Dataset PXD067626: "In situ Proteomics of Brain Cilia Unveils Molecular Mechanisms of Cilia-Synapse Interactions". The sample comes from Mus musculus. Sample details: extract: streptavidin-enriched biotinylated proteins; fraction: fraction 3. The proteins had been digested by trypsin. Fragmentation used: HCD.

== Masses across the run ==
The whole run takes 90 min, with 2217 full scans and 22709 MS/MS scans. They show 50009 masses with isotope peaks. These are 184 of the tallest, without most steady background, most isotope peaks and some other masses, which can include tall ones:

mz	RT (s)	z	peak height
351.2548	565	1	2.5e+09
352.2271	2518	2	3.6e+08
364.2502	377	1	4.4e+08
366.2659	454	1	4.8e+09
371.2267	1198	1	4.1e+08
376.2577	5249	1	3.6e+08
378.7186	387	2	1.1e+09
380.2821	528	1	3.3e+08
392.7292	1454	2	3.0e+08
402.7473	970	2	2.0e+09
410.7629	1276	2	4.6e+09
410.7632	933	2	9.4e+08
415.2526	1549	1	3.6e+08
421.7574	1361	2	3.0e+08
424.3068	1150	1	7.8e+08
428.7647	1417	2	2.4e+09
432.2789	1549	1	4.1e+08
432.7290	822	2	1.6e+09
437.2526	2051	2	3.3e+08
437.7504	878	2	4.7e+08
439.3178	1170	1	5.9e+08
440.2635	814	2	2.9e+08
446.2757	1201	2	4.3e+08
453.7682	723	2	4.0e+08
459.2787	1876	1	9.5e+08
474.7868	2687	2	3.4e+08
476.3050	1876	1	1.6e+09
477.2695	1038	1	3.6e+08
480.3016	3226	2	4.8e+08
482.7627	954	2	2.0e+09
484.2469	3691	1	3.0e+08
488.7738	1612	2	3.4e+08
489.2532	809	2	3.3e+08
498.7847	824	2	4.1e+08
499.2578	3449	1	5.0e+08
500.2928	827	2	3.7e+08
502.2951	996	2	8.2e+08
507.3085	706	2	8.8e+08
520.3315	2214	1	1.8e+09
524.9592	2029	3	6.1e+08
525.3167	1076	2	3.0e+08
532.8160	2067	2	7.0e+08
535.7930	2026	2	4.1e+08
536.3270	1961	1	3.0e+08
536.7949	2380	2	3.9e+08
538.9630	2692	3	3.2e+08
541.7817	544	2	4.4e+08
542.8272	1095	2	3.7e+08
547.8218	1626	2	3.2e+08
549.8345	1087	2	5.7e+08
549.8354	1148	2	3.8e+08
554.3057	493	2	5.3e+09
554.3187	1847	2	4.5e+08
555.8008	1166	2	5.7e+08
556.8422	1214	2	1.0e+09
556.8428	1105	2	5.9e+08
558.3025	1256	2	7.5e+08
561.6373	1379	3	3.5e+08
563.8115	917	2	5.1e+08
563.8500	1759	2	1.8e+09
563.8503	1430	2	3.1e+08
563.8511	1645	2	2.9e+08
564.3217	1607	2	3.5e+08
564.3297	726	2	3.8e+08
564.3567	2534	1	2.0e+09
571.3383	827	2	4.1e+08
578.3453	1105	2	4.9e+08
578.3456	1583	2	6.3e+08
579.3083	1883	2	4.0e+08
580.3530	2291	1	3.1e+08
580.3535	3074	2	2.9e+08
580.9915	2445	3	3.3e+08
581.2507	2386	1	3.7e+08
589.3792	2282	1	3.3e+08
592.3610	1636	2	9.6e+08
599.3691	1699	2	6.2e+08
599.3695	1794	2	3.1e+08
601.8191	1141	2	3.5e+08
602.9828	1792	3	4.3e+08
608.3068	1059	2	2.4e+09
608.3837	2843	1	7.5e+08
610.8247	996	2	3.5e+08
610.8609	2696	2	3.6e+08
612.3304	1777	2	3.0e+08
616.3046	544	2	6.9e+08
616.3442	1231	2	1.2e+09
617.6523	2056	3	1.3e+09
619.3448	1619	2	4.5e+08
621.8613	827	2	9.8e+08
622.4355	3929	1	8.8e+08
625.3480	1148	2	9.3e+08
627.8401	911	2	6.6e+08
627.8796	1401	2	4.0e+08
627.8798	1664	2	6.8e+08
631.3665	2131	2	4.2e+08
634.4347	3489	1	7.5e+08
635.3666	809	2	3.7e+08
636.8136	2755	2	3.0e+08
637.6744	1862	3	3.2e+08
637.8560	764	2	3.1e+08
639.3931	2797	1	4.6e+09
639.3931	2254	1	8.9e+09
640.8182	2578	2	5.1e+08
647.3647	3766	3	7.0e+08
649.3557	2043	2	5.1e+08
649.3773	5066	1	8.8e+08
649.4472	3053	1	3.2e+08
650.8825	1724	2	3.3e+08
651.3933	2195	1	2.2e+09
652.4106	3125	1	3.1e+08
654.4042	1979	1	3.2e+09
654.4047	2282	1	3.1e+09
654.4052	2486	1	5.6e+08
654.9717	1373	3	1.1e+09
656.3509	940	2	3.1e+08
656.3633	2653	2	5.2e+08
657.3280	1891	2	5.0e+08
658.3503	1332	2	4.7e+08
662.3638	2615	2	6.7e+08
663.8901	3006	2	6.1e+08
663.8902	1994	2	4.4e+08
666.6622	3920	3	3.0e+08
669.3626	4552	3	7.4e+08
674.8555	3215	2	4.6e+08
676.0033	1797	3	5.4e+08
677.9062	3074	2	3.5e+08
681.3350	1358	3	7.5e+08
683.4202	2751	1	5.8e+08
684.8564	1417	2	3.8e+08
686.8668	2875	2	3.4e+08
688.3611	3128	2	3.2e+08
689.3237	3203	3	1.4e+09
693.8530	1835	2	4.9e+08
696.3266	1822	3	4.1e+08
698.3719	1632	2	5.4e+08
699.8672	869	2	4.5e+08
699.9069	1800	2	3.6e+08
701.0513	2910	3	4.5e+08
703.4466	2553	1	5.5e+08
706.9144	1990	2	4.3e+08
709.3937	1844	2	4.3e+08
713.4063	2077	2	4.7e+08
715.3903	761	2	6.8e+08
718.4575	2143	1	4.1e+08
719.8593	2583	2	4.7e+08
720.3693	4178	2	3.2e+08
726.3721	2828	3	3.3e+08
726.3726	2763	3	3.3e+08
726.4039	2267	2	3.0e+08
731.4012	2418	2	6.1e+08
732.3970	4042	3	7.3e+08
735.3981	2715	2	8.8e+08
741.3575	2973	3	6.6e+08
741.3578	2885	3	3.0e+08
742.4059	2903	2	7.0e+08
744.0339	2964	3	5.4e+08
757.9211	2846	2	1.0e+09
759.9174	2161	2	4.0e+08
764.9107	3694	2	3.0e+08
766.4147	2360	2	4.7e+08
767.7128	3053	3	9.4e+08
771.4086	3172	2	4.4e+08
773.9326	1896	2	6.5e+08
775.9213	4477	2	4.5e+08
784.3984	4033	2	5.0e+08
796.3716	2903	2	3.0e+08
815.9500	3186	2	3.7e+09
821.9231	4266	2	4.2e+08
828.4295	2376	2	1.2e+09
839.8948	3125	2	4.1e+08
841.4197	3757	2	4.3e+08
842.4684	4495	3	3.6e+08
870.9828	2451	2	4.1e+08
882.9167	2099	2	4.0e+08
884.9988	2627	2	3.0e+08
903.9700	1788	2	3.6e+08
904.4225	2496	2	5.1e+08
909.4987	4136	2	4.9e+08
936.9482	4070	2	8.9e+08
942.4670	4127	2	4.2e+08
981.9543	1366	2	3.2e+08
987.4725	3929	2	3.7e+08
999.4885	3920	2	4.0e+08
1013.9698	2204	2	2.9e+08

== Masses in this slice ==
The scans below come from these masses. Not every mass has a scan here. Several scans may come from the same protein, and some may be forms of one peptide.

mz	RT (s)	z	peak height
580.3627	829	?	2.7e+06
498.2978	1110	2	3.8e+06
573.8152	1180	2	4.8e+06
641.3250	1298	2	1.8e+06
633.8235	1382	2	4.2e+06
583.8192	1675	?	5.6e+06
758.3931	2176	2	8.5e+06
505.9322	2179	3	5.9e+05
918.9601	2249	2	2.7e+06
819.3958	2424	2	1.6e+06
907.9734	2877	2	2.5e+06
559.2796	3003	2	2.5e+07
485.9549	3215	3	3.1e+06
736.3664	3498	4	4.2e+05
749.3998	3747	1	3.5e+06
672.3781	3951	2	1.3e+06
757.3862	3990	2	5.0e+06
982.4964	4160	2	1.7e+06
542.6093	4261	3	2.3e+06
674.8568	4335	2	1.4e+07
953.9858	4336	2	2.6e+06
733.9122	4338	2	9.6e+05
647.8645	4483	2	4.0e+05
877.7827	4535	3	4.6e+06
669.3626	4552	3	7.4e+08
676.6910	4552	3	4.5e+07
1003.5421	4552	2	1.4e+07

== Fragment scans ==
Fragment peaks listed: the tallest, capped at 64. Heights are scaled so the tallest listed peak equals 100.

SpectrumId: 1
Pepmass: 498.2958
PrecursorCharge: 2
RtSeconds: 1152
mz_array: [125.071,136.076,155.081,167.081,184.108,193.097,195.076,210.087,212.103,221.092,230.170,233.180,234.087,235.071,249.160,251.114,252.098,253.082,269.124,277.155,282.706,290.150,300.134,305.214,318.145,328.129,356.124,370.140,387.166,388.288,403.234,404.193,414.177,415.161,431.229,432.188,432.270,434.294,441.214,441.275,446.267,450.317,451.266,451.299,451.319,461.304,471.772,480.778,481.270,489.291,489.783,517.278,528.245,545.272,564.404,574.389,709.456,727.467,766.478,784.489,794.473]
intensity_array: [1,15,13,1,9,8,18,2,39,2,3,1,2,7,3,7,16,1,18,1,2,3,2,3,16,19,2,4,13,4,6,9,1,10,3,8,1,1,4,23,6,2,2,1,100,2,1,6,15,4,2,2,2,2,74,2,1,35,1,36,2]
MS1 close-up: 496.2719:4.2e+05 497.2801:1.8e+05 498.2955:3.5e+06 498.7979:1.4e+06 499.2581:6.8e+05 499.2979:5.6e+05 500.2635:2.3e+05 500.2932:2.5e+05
Peaks accounted for: imm(Y) 136.076, b2 155.081, a3 184.108, internal GY-28 193.097, b3 212.103, internal GY 221.092, internal YI-28 249.160, b4-18 251.114, b4 269.124, internal YI 277.155, tag ion 305.214, a5 404.193, b5-18 414.177, b5 432.188, y1-17 434.294, y1 451.319, parent-18^2 489.291, parent-17^2 489.783, a6 517.278, b6 545.272, y2 564.404, y3-18 709.456, y3 727.467, y4-18 766.478, y4 784.489
Peptide call: GPGGYIK[+304.2071]
Confidence: 40%
Alternative assignments: GPGYGIK[+304.2071] (confidence 35%); another sequence or form (confidence 25%)

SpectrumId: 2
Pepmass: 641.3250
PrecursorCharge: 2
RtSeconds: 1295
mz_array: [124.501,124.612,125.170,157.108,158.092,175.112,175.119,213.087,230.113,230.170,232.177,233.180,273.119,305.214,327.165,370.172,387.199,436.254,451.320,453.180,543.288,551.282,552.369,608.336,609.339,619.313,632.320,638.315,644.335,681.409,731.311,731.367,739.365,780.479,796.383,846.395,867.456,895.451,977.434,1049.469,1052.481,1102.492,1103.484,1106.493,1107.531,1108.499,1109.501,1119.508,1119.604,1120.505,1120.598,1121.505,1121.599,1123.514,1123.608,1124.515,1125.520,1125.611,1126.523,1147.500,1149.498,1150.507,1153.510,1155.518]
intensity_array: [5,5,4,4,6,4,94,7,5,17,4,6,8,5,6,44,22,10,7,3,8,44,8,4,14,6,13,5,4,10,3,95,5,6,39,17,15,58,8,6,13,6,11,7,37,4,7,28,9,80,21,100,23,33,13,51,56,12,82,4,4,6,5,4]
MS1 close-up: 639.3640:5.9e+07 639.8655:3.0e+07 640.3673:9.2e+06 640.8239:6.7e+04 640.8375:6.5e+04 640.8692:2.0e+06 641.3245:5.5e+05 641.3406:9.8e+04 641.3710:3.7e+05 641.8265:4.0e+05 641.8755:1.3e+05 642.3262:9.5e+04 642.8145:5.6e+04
Peaks accounted for: y1-18 157.108, y1-17 158.092, y1 175.119, internal PD 213.087, y2-17 273.119, tag ion 305.214, y3-17 370.172, y3 387.199, b1 436.254, y5 543.288, b2 551.282, parent-18^2 632.320, b3 638.315, y6 644.335, y7 731.367, b4 739.365, b5 796.383, y8 846.395, a6 867.456, b6 895.451, b8 1107.531
Peptide call: [+304.2071]-MDSTGVPDR
Confidence: 99%

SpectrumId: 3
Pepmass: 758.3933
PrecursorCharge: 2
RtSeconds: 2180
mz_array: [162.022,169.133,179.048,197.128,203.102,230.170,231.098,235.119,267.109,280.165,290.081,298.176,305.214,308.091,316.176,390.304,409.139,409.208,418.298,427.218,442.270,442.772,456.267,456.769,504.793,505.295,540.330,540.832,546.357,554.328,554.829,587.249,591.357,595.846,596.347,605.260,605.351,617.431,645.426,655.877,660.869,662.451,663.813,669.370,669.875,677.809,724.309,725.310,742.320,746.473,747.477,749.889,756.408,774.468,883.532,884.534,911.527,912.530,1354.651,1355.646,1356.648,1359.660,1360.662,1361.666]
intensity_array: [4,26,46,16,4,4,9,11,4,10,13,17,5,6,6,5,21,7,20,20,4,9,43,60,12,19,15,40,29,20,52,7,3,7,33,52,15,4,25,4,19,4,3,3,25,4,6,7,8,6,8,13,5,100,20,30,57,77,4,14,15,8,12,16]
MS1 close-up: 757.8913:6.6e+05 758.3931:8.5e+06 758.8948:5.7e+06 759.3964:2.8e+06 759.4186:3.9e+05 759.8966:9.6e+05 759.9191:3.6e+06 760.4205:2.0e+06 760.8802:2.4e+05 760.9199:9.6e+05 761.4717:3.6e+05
Peaks accounted for: internal PV-28 169.133, y1 179.048, internal PV 197.128, internal TE-28 203.102, internal TE 231.098, internal HP 235.119, internal EH 267.109, internal PVT-18 280.165, y2-18 290.081, internal PVT 298.176, tag ion 305.214, y2 308.091, a1 390.304, y3 409.139, b1 418.298, internal PVTE 427.218, b5^2 456.267, b6^2 504.793, b2 546.357, b7^2 554.328, y5-18 587.249, b8-18^2 595.846, y5 605.260, a3 617.431, b3 645.426, b9^2 669.370, y6-18 724.309, y6 742.320, a4 746.473, b4 774.468, a5 883.532, b5 911.527
Peptide call: [+304.2071]-LQVEHPVTEC[+57.0215]
Confidence: 99%

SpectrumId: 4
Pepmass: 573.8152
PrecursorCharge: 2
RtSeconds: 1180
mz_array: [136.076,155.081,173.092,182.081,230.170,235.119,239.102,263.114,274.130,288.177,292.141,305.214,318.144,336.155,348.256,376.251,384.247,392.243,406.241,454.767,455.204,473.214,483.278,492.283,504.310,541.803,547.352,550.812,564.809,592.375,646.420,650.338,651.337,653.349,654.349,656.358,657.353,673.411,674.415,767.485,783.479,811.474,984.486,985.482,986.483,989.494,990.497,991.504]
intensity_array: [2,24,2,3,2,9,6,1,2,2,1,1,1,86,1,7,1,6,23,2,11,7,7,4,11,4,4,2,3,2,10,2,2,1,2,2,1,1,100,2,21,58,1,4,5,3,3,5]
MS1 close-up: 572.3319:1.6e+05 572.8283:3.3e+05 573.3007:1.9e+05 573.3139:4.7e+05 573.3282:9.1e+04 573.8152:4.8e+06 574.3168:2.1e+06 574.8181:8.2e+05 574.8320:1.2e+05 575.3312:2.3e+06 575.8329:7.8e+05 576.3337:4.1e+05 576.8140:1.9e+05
Peaks accounted for: imm(Y) 136.076, internal PG 155.081, y1 182.081, internal HP 235.119, y2 239.102, internal HPG 292.141, tag ion 305.214, y3-18 318.144, y3 336.155, a1 348.256, b1 376.251, b5^2 406.241, b6^2 454.767, y4-18 455.204, y4 473.214, b7^2 483.278, b2 504.310, a3 547.352, parent-18^2 564.809, a4 646.420, b4 674.415, a5 783.479, b5 811.474
Peptide call: [+304.2071]-AQAVHPGY
Confidence: 99%

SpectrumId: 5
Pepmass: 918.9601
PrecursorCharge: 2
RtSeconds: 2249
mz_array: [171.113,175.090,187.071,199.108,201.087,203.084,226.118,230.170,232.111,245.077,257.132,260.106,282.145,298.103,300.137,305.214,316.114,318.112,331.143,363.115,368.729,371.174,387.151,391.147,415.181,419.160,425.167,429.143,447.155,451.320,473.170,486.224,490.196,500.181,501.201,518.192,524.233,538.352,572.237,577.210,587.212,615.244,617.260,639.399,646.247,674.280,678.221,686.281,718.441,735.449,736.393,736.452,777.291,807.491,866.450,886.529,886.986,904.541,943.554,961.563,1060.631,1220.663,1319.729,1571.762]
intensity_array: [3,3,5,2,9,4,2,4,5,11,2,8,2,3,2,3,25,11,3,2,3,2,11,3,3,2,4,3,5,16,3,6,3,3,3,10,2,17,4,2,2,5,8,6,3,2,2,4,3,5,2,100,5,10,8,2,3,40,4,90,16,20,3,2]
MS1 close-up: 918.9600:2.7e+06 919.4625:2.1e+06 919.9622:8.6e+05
Peaks accounted for: internal AV 171.113, a2 175.090, internal AD 187.071, internal PT 199.108, internal EA 201.087, b2 203.084, internal GPA 226.118, internal VC[+57.0215]-28 232.111, internal DE 245.077, internal VC[+57.0215] 260.106, internal ADE-18 298.103, tag ion 305.214, internal ADE 316.114, b3 318.112, internal AVC[+57.0215] 331.143, internal ADEA 387.151, internal DEAV 415.181, a4 419.160, b4-18 429.143, b4 447.155, y1 451.320, a5 490.196, b5-18 500.181, b5 518.192, y2 538.352, b6 617.260, y3 639.399, y4-18 718.441, y4 736.452, b7 777.291, y5 807.491, y6-18 886.529, y6 904.541, y7-18 943.554, y7 961.563, y8 1060.631, y9 1220.663, y10 1319.729
Peptide call: MADEAVC[+57.0215]VGPAPTSK[+304.2071]
Confidence: 99%

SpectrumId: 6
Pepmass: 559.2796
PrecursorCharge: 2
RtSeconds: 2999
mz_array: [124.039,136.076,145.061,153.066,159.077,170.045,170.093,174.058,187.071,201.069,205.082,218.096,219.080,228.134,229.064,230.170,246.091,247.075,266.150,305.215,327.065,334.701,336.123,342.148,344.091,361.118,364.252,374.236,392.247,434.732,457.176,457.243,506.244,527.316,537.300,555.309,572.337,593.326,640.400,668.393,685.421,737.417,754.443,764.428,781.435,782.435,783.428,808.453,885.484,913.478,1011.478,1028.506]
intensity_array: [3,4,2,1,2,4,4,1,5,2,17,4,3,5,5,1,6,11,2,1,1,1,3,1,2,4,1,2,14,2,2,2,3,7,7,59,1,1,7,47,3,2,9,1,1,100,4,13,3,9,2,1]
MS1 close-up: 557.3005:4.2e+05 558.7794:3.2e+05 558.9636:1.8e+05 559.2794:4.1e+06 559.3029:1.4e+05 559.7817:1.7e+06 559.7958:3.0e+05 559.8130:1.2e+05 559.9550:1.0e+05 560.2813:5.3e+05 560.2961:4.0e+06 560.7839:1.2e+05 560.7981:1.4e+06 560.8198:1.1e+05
Peaks accounted for: imm(Y) 136.076, y2-18 187.071, y2 205.082, internal NM-28 218.096, internal MD-28 219.080, internal LN 228.134, internal NM 246.091, internal MD 247.075, tag ion 305.215, y3 336.123, internal NMD 361.118, a1 364.252, b1 392.247, a2 527.316, b2-18 537.300, b2 555.309, a3 640.400, b3 668.393, a4 754.443, b4-18 764.428, b4 782.435, a5 885.484, b5 913.478, b6-17 1011.478, b6 1028.506
Peptide call: [+304.2071]-SYLNMDA
Confidence: 99%

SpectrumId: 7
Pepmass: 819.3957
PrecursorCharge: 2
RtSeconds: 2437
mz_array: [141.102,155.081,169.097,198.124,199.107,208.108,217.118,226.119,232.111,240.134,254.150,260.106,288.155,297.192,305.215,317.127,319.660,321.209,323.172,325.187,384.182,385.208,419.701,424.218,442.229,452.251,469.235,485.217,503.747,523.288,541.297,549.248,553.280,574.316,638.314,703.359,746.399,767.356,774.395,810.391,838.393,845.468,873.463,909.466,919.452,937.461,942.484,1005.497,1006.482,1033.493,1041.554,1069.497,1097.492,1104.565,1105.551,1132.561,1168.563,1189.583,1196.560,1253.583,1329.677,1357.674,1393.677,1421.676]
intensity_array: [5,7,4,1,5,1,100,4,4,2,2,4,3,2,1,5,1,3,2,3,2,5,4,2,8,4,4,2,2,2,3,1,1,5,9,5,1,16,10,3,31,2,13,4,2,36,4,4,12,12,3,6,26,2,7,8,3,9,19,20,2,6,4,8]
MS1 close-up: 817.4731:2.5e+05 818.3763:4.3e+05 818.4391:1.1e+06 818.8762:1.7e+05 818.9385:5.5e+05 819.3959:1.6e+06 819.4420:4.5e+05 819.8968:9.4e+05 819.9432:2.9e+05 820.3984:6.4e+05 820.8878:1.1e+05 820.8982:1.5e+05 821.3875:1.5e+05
Peaks accounted for: internal PA-28 141.102, internal GP 155.081, internal PA 169.097, y2-18 199.107, y2 217.118, internal GPA 226.119, internal VC[+57.0215]-28 232.111, internal VGP 254.150, internal VC[+57.0215] 260.106, y3 288.155, tag ion 305.215, internal C[+57.0215]VG 317.127, internal GPAP 323.172, internal VGPA 325.187, y4 385.208, y5-18 424.218, y5 442.229, b1 452.251, b2 523.288, y6 541.297, b3-64 574.316, b3 638.314, b4-64 703.359, b4 767.356, b5-64 774.395, parent-18^2 810.391, b5 838.393, b6-64 873.463, a6 909.466, b6-18 919.452, b6 937.461, b7-64 1033.493, a7 1069.497, b7 1097.492, b8-64 1132.561, a8 1168.563, b9-64 1189.583, b8 1196.560, b9 1253.583, b11-64 1357.674, a11 1393.677, b11 1421.676
Peptide call: [+304.2071]-M[+15.9949]ADEAVC[+57.0215]VGPAPT
Confidence: 99%

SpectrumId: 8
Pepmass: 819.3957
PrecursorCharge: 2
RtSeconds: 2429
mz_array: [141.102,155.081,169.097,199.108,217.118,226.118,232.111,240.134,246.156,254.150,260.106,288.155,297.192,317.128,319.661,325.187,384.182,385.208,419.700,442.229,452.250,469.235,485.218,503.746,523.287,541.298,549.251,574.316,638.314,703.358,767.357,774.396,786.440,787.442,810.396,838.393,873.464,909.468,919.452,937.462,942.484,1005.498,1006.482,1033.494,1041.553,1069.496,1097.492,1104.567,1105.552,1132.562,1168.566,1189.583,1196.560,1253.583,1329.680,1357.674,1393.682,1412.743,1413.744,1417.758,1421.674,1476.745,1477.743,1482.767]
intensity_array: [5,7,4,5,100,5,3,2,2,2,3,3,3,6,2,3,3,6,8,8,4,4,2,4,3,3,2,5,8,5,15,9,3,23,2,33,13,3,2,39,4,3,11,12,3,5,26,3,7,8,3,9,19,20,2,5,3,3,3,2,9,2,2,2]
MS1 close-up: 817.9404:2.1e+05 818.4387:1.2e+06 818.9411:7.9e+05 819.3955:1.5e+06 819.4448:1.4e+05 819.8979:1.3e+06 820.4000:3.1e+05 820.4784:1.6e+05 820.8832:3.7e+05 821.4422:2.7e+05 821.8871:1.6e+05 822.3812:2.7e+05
Same precursor as scan 7 and at about the same time. Recurring here: scan 7's b8, b9, b11, y2, y3, y4, y5 and y6.
Peaks accounted for: internal PA-28 141.102, internal GP 155.081, internal PA 169.097, y2-18 199.108, y2 217.118, internal GPA 226.118, internal VC[+57.0215]-28 232.111, internal VGP 254.150, internal VC[+57.0215] 260.106, y3 288.155, internal C[+57.0215]VG 317.128, internal VGPA 325.187, y4 385.208, y5 442.229, b1 452.250, b2 523.287, y6 541.298, b3-64 574.316, b3 638.314, b4-64 703.358, b4 767.357, b5-64 774.396, parent-18^2 810.396, b5 838.393, b6-64 873.464, a6 909.468, b6-18 919.452, b6 937.462, b7-64 1033.494, a7 1069.496, b7 1097.492, b8-64 1132.562, a8 1168.566, b9-64 1189.583, b8 1196.560, b9 1253.583, b11-64 1357.674, a11 1393.682, b11 1421.674
Peptide call: [+304.2071]-M[+15.9949]ADEAVC[+57.0215]VGPAPT
Confidence: 99%

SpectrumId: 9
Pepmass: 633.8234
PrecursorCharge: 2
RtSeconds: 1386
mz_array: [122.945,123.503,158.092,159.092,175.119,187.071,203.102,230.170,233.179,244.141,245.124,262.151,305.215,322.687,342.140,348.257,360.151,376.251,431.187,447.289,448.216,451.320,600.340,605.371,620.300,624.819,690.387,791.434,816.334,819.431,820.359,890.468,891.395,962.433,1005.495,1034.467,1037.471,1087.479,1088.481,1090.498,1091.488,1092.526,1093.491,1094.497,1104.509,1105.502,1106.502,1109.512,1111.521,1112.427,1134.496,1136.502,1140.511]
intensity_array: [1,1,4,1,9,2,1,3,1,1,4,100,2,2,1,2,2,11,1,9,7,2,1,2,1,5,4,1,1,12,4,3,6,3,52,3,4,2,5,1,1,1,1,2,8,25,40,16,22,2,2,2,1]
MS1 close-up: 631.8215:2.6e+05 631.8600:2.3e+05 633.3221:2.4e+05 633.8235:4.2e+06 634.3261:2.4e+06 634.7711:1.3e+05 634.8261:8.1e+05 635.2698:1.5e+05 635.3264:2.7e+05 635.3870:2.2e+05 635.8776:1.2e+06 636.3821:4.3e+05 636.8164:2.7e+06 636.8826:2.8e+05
Peaks accounted for: y1-17 158.092, imm(W) 159.092, y1 175.119, internal GE 187.071, y2-18 244.141, y2-17 245.124, y2 262.151, tag ion 305.215, a1 348.257, y3-17 360.151, b1 376.251, y4-17 431.187, b2 447.289, y4 448.216, a3 605.371, parent-18^2 624.819, b4 690.387, a5 791.434, b5 819.431, y7 820.359, b6 890.468, y8 891.395, b7 1005.495, b8 1092.526
Peptide call: [+304.2071]-AAWGEADSR
Confidence: 99%

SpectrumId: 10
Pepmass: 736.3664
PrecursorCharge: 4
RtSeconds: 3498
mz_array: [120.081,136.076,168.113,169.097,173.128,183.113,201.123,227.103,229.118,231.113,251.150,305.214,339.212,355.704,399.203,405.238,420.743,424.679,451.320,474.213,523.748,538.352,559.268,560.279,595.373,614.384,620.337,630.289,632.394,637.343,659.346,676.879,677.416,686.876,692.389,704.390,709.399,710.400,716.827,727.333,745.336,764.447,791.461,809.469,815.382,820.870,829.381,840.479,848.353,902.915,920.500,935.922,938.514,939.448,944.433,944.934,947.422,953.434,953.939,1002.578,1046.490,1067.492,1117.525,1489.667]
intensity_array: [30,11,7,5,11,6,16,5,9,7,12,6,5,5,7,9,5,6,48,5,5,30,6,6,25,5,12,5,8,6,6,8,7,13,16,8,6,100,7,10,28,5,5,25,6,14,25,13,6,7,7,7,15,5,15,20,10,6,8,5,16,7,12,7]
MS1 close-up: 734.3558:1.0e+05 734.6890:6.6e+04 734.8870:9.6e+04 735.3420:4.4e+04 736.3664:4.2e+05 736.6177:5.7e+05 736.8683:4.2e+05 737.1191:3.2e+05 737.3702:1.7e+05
Peaks accounted for: imm(F) 120.081, internal PA 169.097, internal TV-28 173.128, internal TV-18 183.113, internal TV 201.123, internal VE 229.118, b2 251.150, tag ion 305.214, y4^2 355.704, y5^2 405.238, b7^2 424.679, y1 451.320, b8^2 474.213, b9^2 523.748, y2 538.352, b10^2 559.268, y3 595.373, y4-18 692.389, y4 710.400, b13^2 716.827, b14^2 745.336, y5-18 791.461, y5 809.469, b16-17^2 820.870, b16^2 829.381, b7 848.353, b17^2 902.915, y6-18 920.500, y6 938.514, b18-18^2 944.433, b18-17^2 944.934, b8 947.422, b18^2 953.434, b18^2 iso1 953.939, b9 1046.490, b20^2 1067.492, b10 1117.525, b14 1489.667
Peptide call: LHDEDHTVVASNNGPAFTVEVDGSK[+304.2071]
Confidence: 99%

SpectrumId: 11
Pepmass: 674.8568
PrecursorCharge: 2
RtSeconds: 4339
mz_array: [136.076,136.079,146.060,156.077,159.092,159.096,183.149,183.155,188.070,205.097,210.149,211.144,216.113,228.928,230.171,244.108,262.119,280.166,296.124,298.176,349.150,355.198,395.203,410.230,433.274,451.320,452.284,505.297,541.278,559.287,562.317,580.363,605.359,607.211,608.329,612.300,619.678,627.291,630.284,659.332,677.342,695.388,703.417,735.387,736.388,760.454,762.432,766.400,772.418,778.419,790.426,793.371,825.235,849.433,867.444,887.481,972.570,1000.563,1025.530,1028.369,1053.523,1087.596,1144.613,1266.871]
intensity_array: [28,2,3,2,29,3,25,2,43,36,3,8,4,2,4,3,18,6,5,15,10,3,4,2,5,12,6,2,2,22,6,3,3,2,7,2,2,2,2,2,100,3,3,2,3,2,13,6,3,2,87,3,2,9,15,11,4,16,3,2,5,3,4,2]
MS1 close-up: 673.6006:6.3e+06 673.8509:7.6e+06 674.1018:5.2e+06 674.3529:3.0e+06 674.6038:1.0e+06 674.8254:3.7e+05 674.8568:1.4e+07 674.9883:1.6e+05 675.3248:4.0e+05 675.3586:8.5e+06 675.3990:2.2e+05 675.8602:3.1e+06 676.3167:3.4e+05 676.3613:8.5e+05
Peaks accounted for: imm(W) 159.092, internal IP-28 183.149, y1 205.097, internal IP 211.144, y2-18 244.108, y2 262.119, internal PIS-18 280.166, internal PIS 298.176, y3 349.150, internal PISG 355.198, b1 433.274, y5-18 541.278, y5 559.287, b2 562.317, b3-18 659.332, b3 677.342, a4 762.432, b4-18 772.418, b4 790.426, b5 887.481, a6 972.570, b6 1000.563, b7 1087.596, b8 1144.613
Peptide call: [+304.2071]-QEDIPISGW
Confidence: 99%

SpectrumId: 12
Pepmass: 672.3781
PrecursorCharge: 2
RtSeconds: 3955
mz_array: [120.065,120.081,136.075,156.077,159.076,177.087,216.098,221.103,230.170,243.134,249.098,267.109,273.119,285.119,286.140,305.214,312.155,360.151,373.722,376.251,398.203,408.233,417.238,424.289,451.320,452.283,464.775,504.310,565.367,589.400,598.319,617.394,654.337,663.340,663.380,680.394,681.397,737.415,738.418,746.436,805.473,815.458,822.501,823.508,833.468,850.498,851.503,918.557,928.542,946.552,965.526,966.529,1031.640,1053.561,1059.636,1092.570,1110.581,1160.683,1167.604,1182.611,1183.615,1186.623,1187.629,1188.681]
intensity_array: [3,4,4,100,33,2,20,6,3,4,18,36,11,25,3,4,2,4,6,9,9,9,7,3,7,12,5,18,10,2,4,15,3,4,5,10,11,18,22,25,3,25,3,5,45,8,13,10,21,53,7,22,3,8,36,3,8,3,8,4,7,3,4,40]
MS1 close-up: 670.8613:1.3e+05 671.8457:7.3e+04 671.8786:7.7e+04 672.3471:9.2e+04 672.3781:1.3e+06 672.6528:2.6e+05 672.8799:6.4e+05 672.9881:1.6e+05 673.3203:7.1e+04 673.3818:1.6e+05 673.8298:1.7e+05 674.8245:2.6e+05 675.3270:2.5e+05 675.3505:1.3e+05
Peaks accounted for: y1 156.077, internal LE 243.134, y2-18 267.109, y2 285.119, tag ion 305.214, b1 376.251, y3 398.203, b2 504.310, a3 589.400, y5 598.319, b3 617.394, b4 746.436, a5 805.473, b5-18 815.458, b5 833.468, a6 918.557, b6-18 928.542, b6 946.552, a7 1031.640, b7 1059.636, a8 1160.683, b8 1188.681
Peptide call: [+304.2071]-AQLESLIEH
Confidence: 99%

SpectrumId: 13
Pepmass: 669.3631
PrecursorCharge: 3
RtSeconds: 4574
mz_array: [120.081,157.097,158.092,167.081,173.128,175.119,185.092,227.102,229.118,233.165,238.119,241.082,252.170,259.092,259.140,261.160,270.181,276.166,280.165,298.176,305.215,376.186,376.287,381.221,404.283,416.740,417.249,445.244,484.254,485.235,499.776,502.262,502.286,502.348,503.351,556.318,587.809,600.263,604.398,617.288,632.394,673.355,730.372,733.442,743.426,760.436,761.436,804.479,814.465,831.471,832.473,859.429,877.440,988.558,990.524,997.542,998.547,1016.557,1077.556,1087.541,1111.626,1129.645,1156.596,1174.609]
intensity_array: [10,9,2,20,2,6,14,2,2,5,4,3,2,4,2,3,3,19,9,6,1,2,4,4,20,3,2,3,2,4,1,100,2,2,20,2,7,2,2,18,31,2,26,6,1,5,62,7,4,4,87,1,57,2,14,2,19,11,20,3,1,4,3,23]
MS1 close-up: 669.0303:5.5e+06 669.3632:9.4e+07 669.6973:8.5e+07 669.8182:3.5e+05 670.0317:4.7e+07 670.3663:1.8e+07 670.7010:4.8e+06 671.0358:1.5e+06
Peaks accounted for: imm(F) 120.081, internal PS-28 157.097, y1-17 158.092, internal PS-18 167.081, y1 175.119, internal PS 185.092, internal PE 227.102, internal VE 229.118, internal IF-28 233.165, internal EE-18 241.082, internal EE 259.092, y2-17 259.140, internal IF 261.160, y2 276.166, internal PSI-18 280.165, internal PSI 298.176, tag ion 305.215, internal FLD 376.186, a1 376.287, b1 404.283, internal PSIF 445.244, y4-18 484.254, y4-17 485.235, y4 502.262, b2 503.351, y10^2 587.809, y5-17 600.263, a3 604.398, y5 617.288, b3 632.394, internal PSIFLD 673.355, y6 730.372, a4 733.442, b4-18 743.426, b4 761.436, a5 804.479, b5-18 814.465, b5 832.473, y7-18 859.429, y7 877.440, a7 988.558, y8 990.524, b7-18 998.547, b7 1016.557, y9 1077.556, b8-18 1111.626, b8 1129.645, y10-18 1156.596, y10 1174.609
Peptide call: [+304.2071]-VVEEAPSIFLDPETR
Confidence: 99%

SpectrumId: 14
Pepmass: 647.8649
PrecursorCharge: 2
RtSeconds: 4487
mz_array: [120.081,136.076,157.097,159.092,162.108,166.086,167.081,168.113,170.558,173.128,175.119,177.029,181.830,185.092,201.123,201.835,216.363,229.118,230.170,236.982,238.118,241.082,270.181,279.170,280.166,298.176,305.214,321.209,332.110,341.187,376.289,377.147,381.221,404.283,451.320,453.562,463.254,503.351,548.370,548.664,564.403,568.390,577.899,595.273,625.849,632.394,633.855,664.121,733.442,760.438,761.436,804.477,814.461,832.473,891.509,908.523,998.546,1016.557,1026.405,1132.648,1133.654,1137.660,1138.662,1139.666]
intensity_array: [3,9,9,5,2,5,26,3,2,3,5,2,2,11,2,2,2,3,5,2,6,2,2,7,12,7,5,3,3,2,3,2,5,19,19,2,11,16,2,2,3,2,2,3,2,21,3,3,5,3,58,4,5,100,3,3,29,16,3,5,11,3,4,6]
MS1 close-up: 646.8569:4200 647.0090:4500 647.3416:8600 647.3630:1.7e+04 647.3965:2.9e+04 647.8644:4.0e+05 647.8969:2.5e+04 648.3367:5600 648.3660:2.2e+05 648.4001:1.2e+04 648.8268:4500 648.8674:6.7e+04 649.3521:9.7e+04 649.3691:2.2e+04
Against scan 13, this peptide measures about 711.35 Da lighter. Shared peaks include scan 13's b1, b2, b3, b4, b5 and b7. Moved by the same mass: scan 13's y7 to 166.086 (y1 here), y8 to 279.170 (y2 here), y10 to 463.254 (y4 here).
Peaks accounted for: imm(F) 120.081, internal PS-28 157.097, y1 166.086, internal PS-18 167.081, internal SI-28 173.128, internal PS 185.092, internal SI 201.123, internal VE 229.118, y2 279.170, internal PSI-18 280.166, internal PSI 298.176, tag ion 305.214, a1 376.289, b1 404.283, y4 463.254, b2 503.351, b3 632.394, a4 733.442, b4 761.436, a5 804.477, b5-18 814.461, b5 832.473, b7-18 998.546, b7 1016.557
Peptide call: [+304.2071]-VVEEAPSIF
Confidence: 99%

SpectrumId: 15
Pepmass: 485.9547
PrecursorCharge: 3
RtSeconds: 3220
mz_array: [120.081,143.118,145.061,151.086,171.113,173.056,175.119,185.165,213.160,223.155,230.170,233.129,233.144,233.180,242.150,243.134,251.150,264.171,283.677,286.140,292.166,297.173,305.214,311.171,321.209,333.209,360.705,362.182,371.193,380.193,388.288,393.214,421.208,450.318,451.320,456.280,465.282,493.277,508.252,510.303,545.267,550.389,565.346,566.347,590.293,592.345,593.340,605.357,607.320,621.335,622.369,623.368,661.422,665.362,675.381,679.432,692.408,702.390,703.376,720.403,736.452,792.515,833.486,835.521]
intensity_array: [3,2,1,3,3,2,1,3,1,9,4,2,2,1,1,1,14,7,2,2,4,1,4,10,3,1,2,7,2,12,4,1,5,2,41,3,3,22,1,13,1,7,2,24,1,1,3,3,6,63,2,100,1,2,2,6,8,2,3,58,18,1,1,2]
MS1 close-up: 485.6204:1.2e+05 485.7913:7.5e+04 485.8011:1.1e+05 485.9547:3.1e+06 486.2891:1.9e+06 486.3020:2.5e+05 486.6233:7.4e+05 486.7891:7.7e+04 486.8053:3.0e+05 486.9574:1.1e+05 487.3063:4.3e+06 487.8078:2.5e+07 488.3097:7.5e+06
Peaks accounted for: internal LG-28 143.118, internal GD-28 145.061, internal LG 171.113, internal GD 173.056, internal VL-28 185.165, internal VL 213.160, a2 223.155, internal IQ 242.150, internal IE 243.134, b2 251.150, y2^2 283.677, internal LGD 286.140, tag ion 305.214, b5^2 311.171, b6^2 360.705, b3-18 362.182, internal EIQ 371.193, b3 380.193, y1 451.320, a4 465.282, b4 493.277, y2 566.347, a5 593.340, y3-18 605.357, b5 621.335, y3 623.368, a6 692.408, b6-18 702.390, b6-17 703.376, b6 720.403, y4 736.452, b7 833.486, y5 835.521
Peptide call: HIEIQVLGDK[+304.2071]
Confidence: 99%

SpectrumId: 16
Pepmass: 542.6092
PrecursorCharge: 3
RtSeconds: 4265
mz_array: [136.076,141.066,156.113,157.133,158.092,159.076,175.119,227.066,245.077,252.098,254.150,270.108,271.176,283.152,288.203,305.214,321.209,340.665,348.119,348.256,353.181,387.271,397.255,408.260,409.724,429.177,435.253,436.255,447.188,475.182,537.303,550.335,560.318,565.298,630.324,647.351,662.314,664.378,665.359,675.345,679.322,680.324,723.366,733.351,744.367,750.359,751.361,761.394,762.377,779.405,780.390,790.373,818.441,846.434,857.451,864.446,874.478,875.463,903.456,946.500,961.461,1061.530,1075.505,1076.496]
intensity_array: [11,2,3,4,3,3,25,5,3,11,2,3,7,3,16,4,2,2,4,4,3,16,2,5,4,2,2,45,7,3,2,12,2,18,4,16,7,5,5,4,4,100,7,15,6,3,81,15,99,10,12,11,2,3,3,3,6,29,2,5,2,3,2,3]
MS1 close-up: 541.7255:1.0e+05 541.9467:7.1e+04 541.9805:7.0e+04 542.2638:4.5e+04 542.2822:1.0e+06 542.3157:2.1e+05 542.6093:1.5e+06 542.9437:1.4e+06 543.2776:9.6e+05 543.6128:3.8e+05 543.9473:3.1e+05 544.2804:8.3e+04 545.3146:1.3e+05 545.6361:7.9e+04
Peaks accounted for: imm(Y) 136.076, y1-17 158.092, y1 175.119, internal ED-18 227.066, internal ED 245.077, y2-17 271.176, y2 288.203, tag ion 305.214, y3 387.271, a1 408.260, b1 436.255, internal DN[-17.0265]YV 475.182, a2 537.303, y4 550.335, b2 565.298, y5-17 630.324, y5 647.351, b3-18 662.314, b3 680.324, a4 723.366, b4-18 733.351, y6-18 744.367, b4 751.361, y6 762.377, b5-18 846.434, y7-18 857.451, b5 864.446, y7 875.463, y8 946.500, b6-18 961.461, y9 1061.530, b7 1076.496
Peptide call: [+304.2071]-MEDALDN[-17.0265]YVIR
Confidence: 75%
Alternative assignments: another sequence or form (confidence 25%)

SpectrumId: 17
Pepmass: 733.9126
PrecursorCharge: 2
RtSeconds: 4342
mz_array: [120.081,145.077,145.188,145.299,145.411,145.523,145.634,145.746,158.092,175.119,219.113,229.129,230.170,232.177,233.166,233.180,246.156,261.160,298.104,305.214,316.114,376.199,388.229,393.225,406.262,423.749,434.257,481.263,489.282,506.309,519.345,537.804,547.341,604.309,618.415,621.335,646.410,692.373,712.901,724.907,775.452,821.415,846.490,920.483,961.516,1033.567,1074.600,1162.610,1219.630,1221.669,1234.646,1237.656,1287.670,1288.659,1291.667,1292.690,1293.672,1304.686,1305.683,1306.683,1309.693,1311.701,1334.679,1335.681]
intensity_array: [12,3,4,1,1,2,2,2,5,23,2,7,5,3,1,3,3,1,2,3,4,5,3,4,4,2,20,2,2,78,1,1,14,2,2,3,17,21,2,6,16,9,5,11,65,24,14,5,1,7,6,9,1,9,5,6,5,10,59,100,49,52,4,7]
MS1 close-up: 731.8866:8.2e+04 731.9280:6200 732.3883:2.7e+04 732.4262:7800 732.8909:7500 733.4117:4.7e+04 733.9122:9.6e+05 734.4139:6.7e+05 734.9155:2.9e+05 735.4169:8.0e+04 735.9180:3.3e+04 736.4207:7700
Peaks accounted for: imm(F) 120.081, y1-17 158.092, y1 175.119, internal FA 219.113, y2-17 229.129, internal LF-28 233.166, y2 246.156, internal LF 261.160, internal EAD-18 298.104, tag ion 305.214, internal EAD 316.114, y3-17 376.199, y3 393.225, a1 406.262, b1 434.257, y4-17 489.282, y4 506.309, a2 519.345, b2 547.341, y5-17 604.309, a3 618.415, y5 621.335, b3 646.410, y6 692.373, parent-18^2 724.907, b4 775.452, y7 821.415, b5 846.490, y8 920.483, b6 961.516, y9 1033.567, b7 1074.600, b8 1221.669
Peptide call: [+304.2071]-ELVEADLFAR
Confidence: 99%

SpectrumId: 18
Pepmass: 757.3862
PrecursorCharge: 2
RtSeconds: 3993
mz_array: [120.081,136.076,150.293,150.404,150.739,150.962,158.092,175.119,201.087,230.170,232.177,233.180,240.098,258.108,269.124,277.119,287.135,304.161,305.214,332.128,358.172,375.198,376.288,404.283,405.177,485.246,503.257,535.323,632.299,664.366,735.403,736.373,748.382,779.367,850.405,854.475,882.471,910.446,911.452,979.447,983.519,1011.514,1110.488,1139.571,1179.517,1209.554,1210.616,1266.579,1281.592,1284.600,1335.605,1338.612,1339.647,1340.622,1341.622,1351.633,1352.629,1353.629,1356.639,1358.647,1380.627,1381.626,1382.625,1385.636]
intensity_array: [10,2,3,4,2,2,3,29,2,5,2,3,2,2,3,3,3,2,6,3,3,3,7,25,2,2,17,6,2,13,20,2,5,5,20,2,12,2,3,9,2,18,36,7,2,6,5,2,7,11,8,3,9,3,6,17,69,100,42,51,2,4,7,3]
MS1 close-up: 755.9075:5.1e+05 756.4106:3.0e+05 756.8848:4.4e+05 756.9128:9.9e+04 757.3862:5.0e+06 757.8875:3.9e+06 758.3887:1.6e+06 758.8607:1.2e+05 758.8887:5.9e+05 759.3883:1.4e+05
Peaks accounted for: imm(F) 120.081, y1-17 158.092, y1 175.119, internal EA 201.087, internal EQ-18 240.098, internal EQ 258.108, internal FE 277.119, y2-17 287.135, y2 304.161, tag ion 305.214, internal MEA 332.128, y3-17 358.172, y3 375.198, a1 376.288, b1 404.283, internal FEQ 405.177, y4-18 485.246, y4 503.257, b2 535.323, y5 632.299, b3 664.366, b4 735.403, parent-18^2 748.382, y6 779.367, y7 850.405, a5 854.475, b5 882.471, y8 979.447, a6 983.519, b6 1011.514, y9 1110.488, b7 1139.571, b8 1210.616, b9 1339.647
Peptide call: [+304.2071]-VMEAFEQAER
Confidence: 99%

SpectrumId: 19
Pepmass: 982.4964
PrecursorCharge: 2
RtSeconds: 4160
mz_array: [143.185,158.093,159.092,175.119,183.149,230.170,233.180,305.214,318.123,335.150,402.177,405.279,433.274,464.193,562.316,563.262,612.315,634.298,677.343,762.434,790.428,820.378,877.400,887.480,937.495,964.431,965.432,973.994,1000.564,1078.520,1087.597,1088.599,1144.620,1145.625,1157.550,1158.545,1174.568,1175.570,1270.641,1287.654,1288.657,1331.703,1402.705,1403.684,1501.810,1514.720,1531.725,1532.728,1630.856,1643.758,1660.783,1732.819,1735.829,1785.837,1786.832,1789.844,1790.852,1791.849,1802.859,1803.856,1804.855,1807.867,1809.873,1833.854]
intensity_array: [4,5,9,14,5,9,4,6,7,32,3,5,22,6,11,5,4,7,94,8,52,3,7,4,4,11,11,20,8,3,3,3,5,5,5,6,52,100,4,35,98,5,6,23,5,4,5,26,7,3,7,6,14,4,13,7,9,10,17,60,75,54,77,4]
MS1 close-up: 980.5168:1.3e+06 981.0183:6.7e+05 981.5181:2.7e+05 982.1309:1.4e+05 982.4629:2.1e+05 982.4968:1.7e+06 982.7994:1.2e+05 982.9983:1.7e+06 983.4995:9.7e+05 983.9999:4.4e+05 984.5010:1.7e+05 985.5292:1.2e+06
Relative to scan 11, this peptide measures about 615.28 Da heavier. Shared peaks include scan 11's b1, b2, b3, b4, b5, b6, b7 and b8. Shifted by that mass: that scan's y1 to 820.378 (y6 here), y2 to 877.400 (y7 here), y3 to 964.431 (y8 here), y5 to 1174.568 (y10 here).
Peaks accounted for: y1-17 158.093, imm(W) 159.092, y1 175.119, tag ion 305.214, y2-17 318.123, y2 335.150, internal SGWA 402.177, a1 405.279, b1 433.274, y3 464.193, b2 562.316, y4 563.262, internal PISGWA 612.315, y5 634.298, b3 677.343, a4 762.434, b4 790.428, y6 820.378, y7 877.400, b5 887.480, y8 964.431, y8 iso1 965.432, b6 1000.564, b7 1087.597, b7 iso1 1088.599, b8 1144.620, b8 iso1 1145.625, y10-17 1157.550, y10-17 iso1 1158.545, y10 1174.568, y11 1287.654, y13 1531.725
Peptide call: [+304.2071]-QEDIPISGWAVEC[+57.0215]R
Confidence: 99%

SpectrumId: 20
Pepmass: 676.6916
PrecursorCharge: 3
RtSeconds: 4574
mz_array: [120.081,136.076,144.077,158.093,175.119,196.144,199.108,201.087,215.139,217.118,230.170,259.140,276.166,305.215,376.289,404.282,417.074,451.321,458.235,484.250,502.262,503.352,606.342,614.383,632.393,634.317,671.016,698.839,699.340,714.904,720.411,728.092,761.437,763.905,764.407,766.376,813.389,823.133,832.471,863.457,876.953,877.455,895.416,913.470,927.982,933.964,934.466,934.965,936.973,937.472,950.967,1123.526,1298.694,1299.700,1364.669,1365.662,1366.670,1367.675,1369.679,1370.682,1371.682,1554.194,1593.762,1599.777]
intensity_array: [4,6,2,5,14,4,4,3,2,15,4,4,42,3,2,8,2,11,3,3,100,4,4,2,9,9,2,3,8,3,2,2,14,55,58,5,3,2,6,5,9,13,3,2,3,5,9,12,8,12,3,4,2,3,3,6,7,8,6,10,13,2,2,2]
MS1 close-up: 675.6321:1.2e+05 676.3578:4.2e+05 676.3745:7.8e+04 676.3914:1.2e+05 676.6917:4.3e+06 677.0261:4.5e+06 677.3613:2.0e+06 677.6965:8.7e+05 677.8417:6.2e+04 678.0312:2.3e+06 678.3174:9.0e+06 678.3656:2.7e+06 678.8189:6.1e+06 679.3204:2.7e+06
Peaks accounted for: none
Peptide call: unknown

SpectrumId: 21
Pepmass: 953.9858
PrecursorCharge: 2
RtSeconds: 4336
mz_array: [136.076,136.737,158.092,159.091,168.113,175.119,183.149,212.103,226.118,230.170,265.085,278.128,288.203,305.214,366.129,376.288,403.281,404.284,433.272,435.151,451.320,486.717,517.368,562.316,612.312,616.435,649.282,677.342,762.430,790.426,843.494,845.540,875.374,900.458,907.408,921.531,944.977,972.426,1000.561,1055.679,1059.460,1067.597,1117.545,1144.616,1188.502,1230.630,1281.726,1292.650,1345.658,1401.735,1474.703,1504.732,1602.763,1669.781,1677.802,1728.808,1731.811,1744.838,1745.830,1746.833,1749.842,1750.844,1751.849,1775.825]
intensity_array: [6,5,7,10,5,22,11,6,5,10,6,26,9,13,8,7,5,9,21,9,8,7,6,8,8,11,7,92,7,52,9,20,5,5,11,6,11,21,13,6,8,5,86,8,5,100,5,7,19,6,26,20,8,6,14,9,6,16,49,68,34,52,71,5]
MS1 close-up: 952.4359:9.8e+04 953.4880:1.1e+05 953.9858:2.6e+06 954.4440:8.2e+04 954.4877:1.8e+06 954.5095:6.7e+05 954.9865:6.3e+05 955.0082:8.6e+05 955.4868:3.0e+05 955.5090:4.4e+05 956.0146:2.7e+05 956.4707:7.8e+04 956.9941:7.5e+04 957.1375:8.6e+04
Relative to scan 19, this peptide measures about 57.02 Da lighter. The peaks in common include that scan's b1, b2, b3, b4, b6, b8 and y1. Moved by the same mass: scan 19's y2 to 278.128, y8 to 907.408, y10 to 1117.545, y11 to 1230.630, y13 to 1474.703.
Peaks accounted for: y1-17 158.092, imm(W) 159.091, y1 175.119, y2 278.128, tag ion 305.214, b1 433.272, b2 562.316, internal PISGWA 612.312, b3 677.342, a4 762.430, b4 790.426, y8 907.408, parent-18^2 944.977, b6 1000.561, y10 1117.545, b8 1144.616, y11 1230.630, y12 1345.658, b10 1401.735, y13 1474.703
Peptide call: [+304.2071]-QEDIPISGWAVECR
Confidence: 99%

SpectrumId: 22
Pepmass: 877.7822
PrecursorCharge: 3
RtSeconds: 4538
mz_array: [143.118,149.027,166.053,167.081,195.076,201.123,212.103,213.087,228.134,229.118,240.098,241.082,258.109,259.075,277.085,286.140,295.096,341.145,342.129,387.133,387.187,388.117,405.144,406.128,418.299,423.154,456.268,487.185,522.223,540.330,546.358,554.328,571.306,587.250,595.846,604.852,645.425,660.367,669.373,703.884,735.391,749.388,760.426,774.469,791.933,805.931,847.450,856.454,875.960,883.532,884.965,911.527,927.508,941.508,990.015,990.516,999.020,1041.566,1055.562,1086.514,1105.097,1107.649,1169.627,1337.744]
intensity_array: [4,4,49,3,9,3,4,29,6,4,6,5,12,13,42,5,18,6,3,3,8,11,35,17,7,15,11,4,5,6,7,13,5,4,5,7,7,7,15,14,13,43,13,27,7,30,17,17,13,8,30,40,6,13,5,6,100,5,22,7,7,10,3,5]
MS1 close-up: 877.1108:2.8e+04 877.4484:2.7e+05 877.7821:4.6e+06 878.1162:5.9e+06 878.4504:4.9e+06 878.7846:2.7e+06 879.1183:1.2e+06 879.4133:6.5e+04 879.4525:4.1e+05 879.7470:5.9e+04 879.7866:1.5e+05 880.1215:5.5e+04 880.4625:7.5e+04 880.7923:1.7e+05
Against scan 3, the neutral mass is about 1115.55 Da heavier. The peaks in common include scan 3's b1, b2, b3, b4, b5, b5^2, b7^2 and b9^2.
Peaks accounted for: y1 166.053, internal VT 201.123, internal QV 228.134, internal VE 229.118, internal QE-18 240.098, internal QE 258.109, y2-18 277.085, internal GLD 286.140, y2 295.096, internal TGLD 387.187, y3-18 405.144, y3-17 406.128, b1 418.299, y3 423.154, b5^2 456.268, y4 522.223, b2 546.358, b7^2 554.328, y5-64 571.306, internal PVTEC[+57.0215] 587.250, b8-18^2 595.846, b8^2 604.852, b3 645.425, b9-18^2 660.367, b9^2 669.373, b10^2 749.388, b4 774.469, b11^2 805.931, b12-18^2 847.450, b12^2 856.454, b13-18^2 875.960, a5 883.532, b13^2 884.965, b5 911.527, b14^2 941.508, b15-18^2 990.015, b15-17^2 990.516, b15^2 999.020, b16^2 1055.562, b17^2 1105.097, b7 1107.649, b9 1337.744
Peptide call: [+304.2071]-LQVEHPVTEC[+57.0215]ITGLDLVQEM[+15.9949]
Confidence: 99%

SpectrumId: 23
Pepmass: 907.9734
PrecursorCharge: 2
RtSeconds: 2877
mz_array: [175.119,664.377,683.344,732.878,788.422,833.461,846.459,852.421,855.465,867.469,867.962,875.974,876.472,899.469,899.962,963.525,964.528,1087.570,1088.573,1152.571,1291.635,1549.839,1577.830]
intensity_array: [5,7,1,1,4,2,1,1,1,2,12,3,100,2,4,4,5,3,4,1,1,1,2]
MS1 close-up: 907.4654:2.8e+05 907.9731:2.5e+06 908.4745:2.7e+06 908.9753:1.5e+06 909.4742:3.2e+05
Peaks accounted for: y1 175.119, y5 664.377, b4-64 788.422, b4 852.421, parent-64^2 875.974, parent-17^2 899.469, y8 963.525, b7-64 1087.570, b7-64 iso1 1088.573
Peptide call: [+304.2071]-RM[+15.9949]EDALDNYVIR
Confidence: 90%

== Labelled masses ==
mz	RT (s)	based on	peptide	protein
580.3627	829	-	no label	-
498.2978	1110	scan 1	GPGGYIK[+304.2071] (only a guess)	-
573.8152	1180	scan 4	[+304.2071]-AQAVHPGY	Pcca
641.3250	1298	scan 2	[+304.2071]-MDSTGVPDR	Adcy5 (or a close relative)
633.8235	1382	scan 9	[+304.2071]-AAWGEADSR	Adcy5
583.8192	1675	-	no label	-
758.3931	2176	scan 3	[+304.2071]-LQVEHPVTEC[+57.0215]	Pcca
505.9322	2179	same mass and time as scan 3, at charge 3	[+304.2071]-LQVEHPVTEC[+57.0215]	Pcca
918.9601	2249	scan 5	MADEAVC[+57.0215]VGPAPTSK[+304.2071]	Pcca
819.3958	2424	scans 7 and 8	[+304.2071]-M[+15.9949]ADEAVC[+57.0215]VGPAPT	Pcca
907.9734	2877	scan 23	[+304.2071]-RM[+15.9949]EDALDNYVIR	Pcca
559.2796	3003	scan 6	[+304.2071]-SYLNMDA	Pcca
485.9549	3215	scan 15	HIEIQVLGDK[+304.2071]	Pcca
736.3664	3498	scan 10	LHDEDHTVVASNNGPAFTVEVDGSK[+304.2071]	Pcca
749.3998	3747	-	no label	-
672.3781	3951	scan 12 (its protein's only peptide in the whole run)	[+304.2071]-AQLESLIEH	Sult4a1 (rests on one peptide)
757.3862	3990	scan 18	[+304.2071]-VMEAFEQAER	Bckdha
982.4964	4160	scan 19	[+304.2071]-QEDIPISGWAVEC[+57.0215]R	Pcca
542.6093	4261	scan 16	[+304.2071]-MEDALDN[-17.0265]YVIR (uncertain)	Pcca, if the peptide is right
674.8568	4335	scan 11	[+304.2071]-QEDIPISGW	Pcca
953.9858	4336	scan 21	[+304.2071]-QEDIPISGWAVECR	Pcca
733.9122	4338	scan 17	[+304.2071]-ELVEADLFAR	Rnf14
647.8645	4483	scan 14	[+304.2071]-VVEEAPSIF	Pcca
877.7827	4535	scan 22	[+304.2071]-LQVEHPVTEC[+57.0215]ITGLDLVQEM[+15.9949]	Pcca
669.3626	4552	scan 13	[+304.2071]-VVEEAPSIFLDPETR	Pcca
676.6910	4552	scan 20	no label	-
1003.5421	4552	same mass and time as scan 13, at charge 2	[+304.2071]-VVEEAPSIFLDPETR	Pcca

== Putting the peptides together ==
- Scans 2 and 9: 2 peptides of Adenylate cyclase type 5 (Adcy5, P84309). These scans cover residues 30-38 and 1210-1218 of its 1262 residues. 1 of the peptides could also come from a close relative.
- Scans 3, 4, 5, 6, 7, 8, 10, 11, 13, 14, 15, 19, 21, 22 and 23: 13 peptides of Propionyl-CoA carboxylase alpha chain, mitochondrial (Pcca, Q91ZA3). These scans cover residues 101-122, 132-139, 265-274, 295-309, 350-369, 382-395, 461-472 and 561-585 of its 724 residues. Scan 16 may belong here too.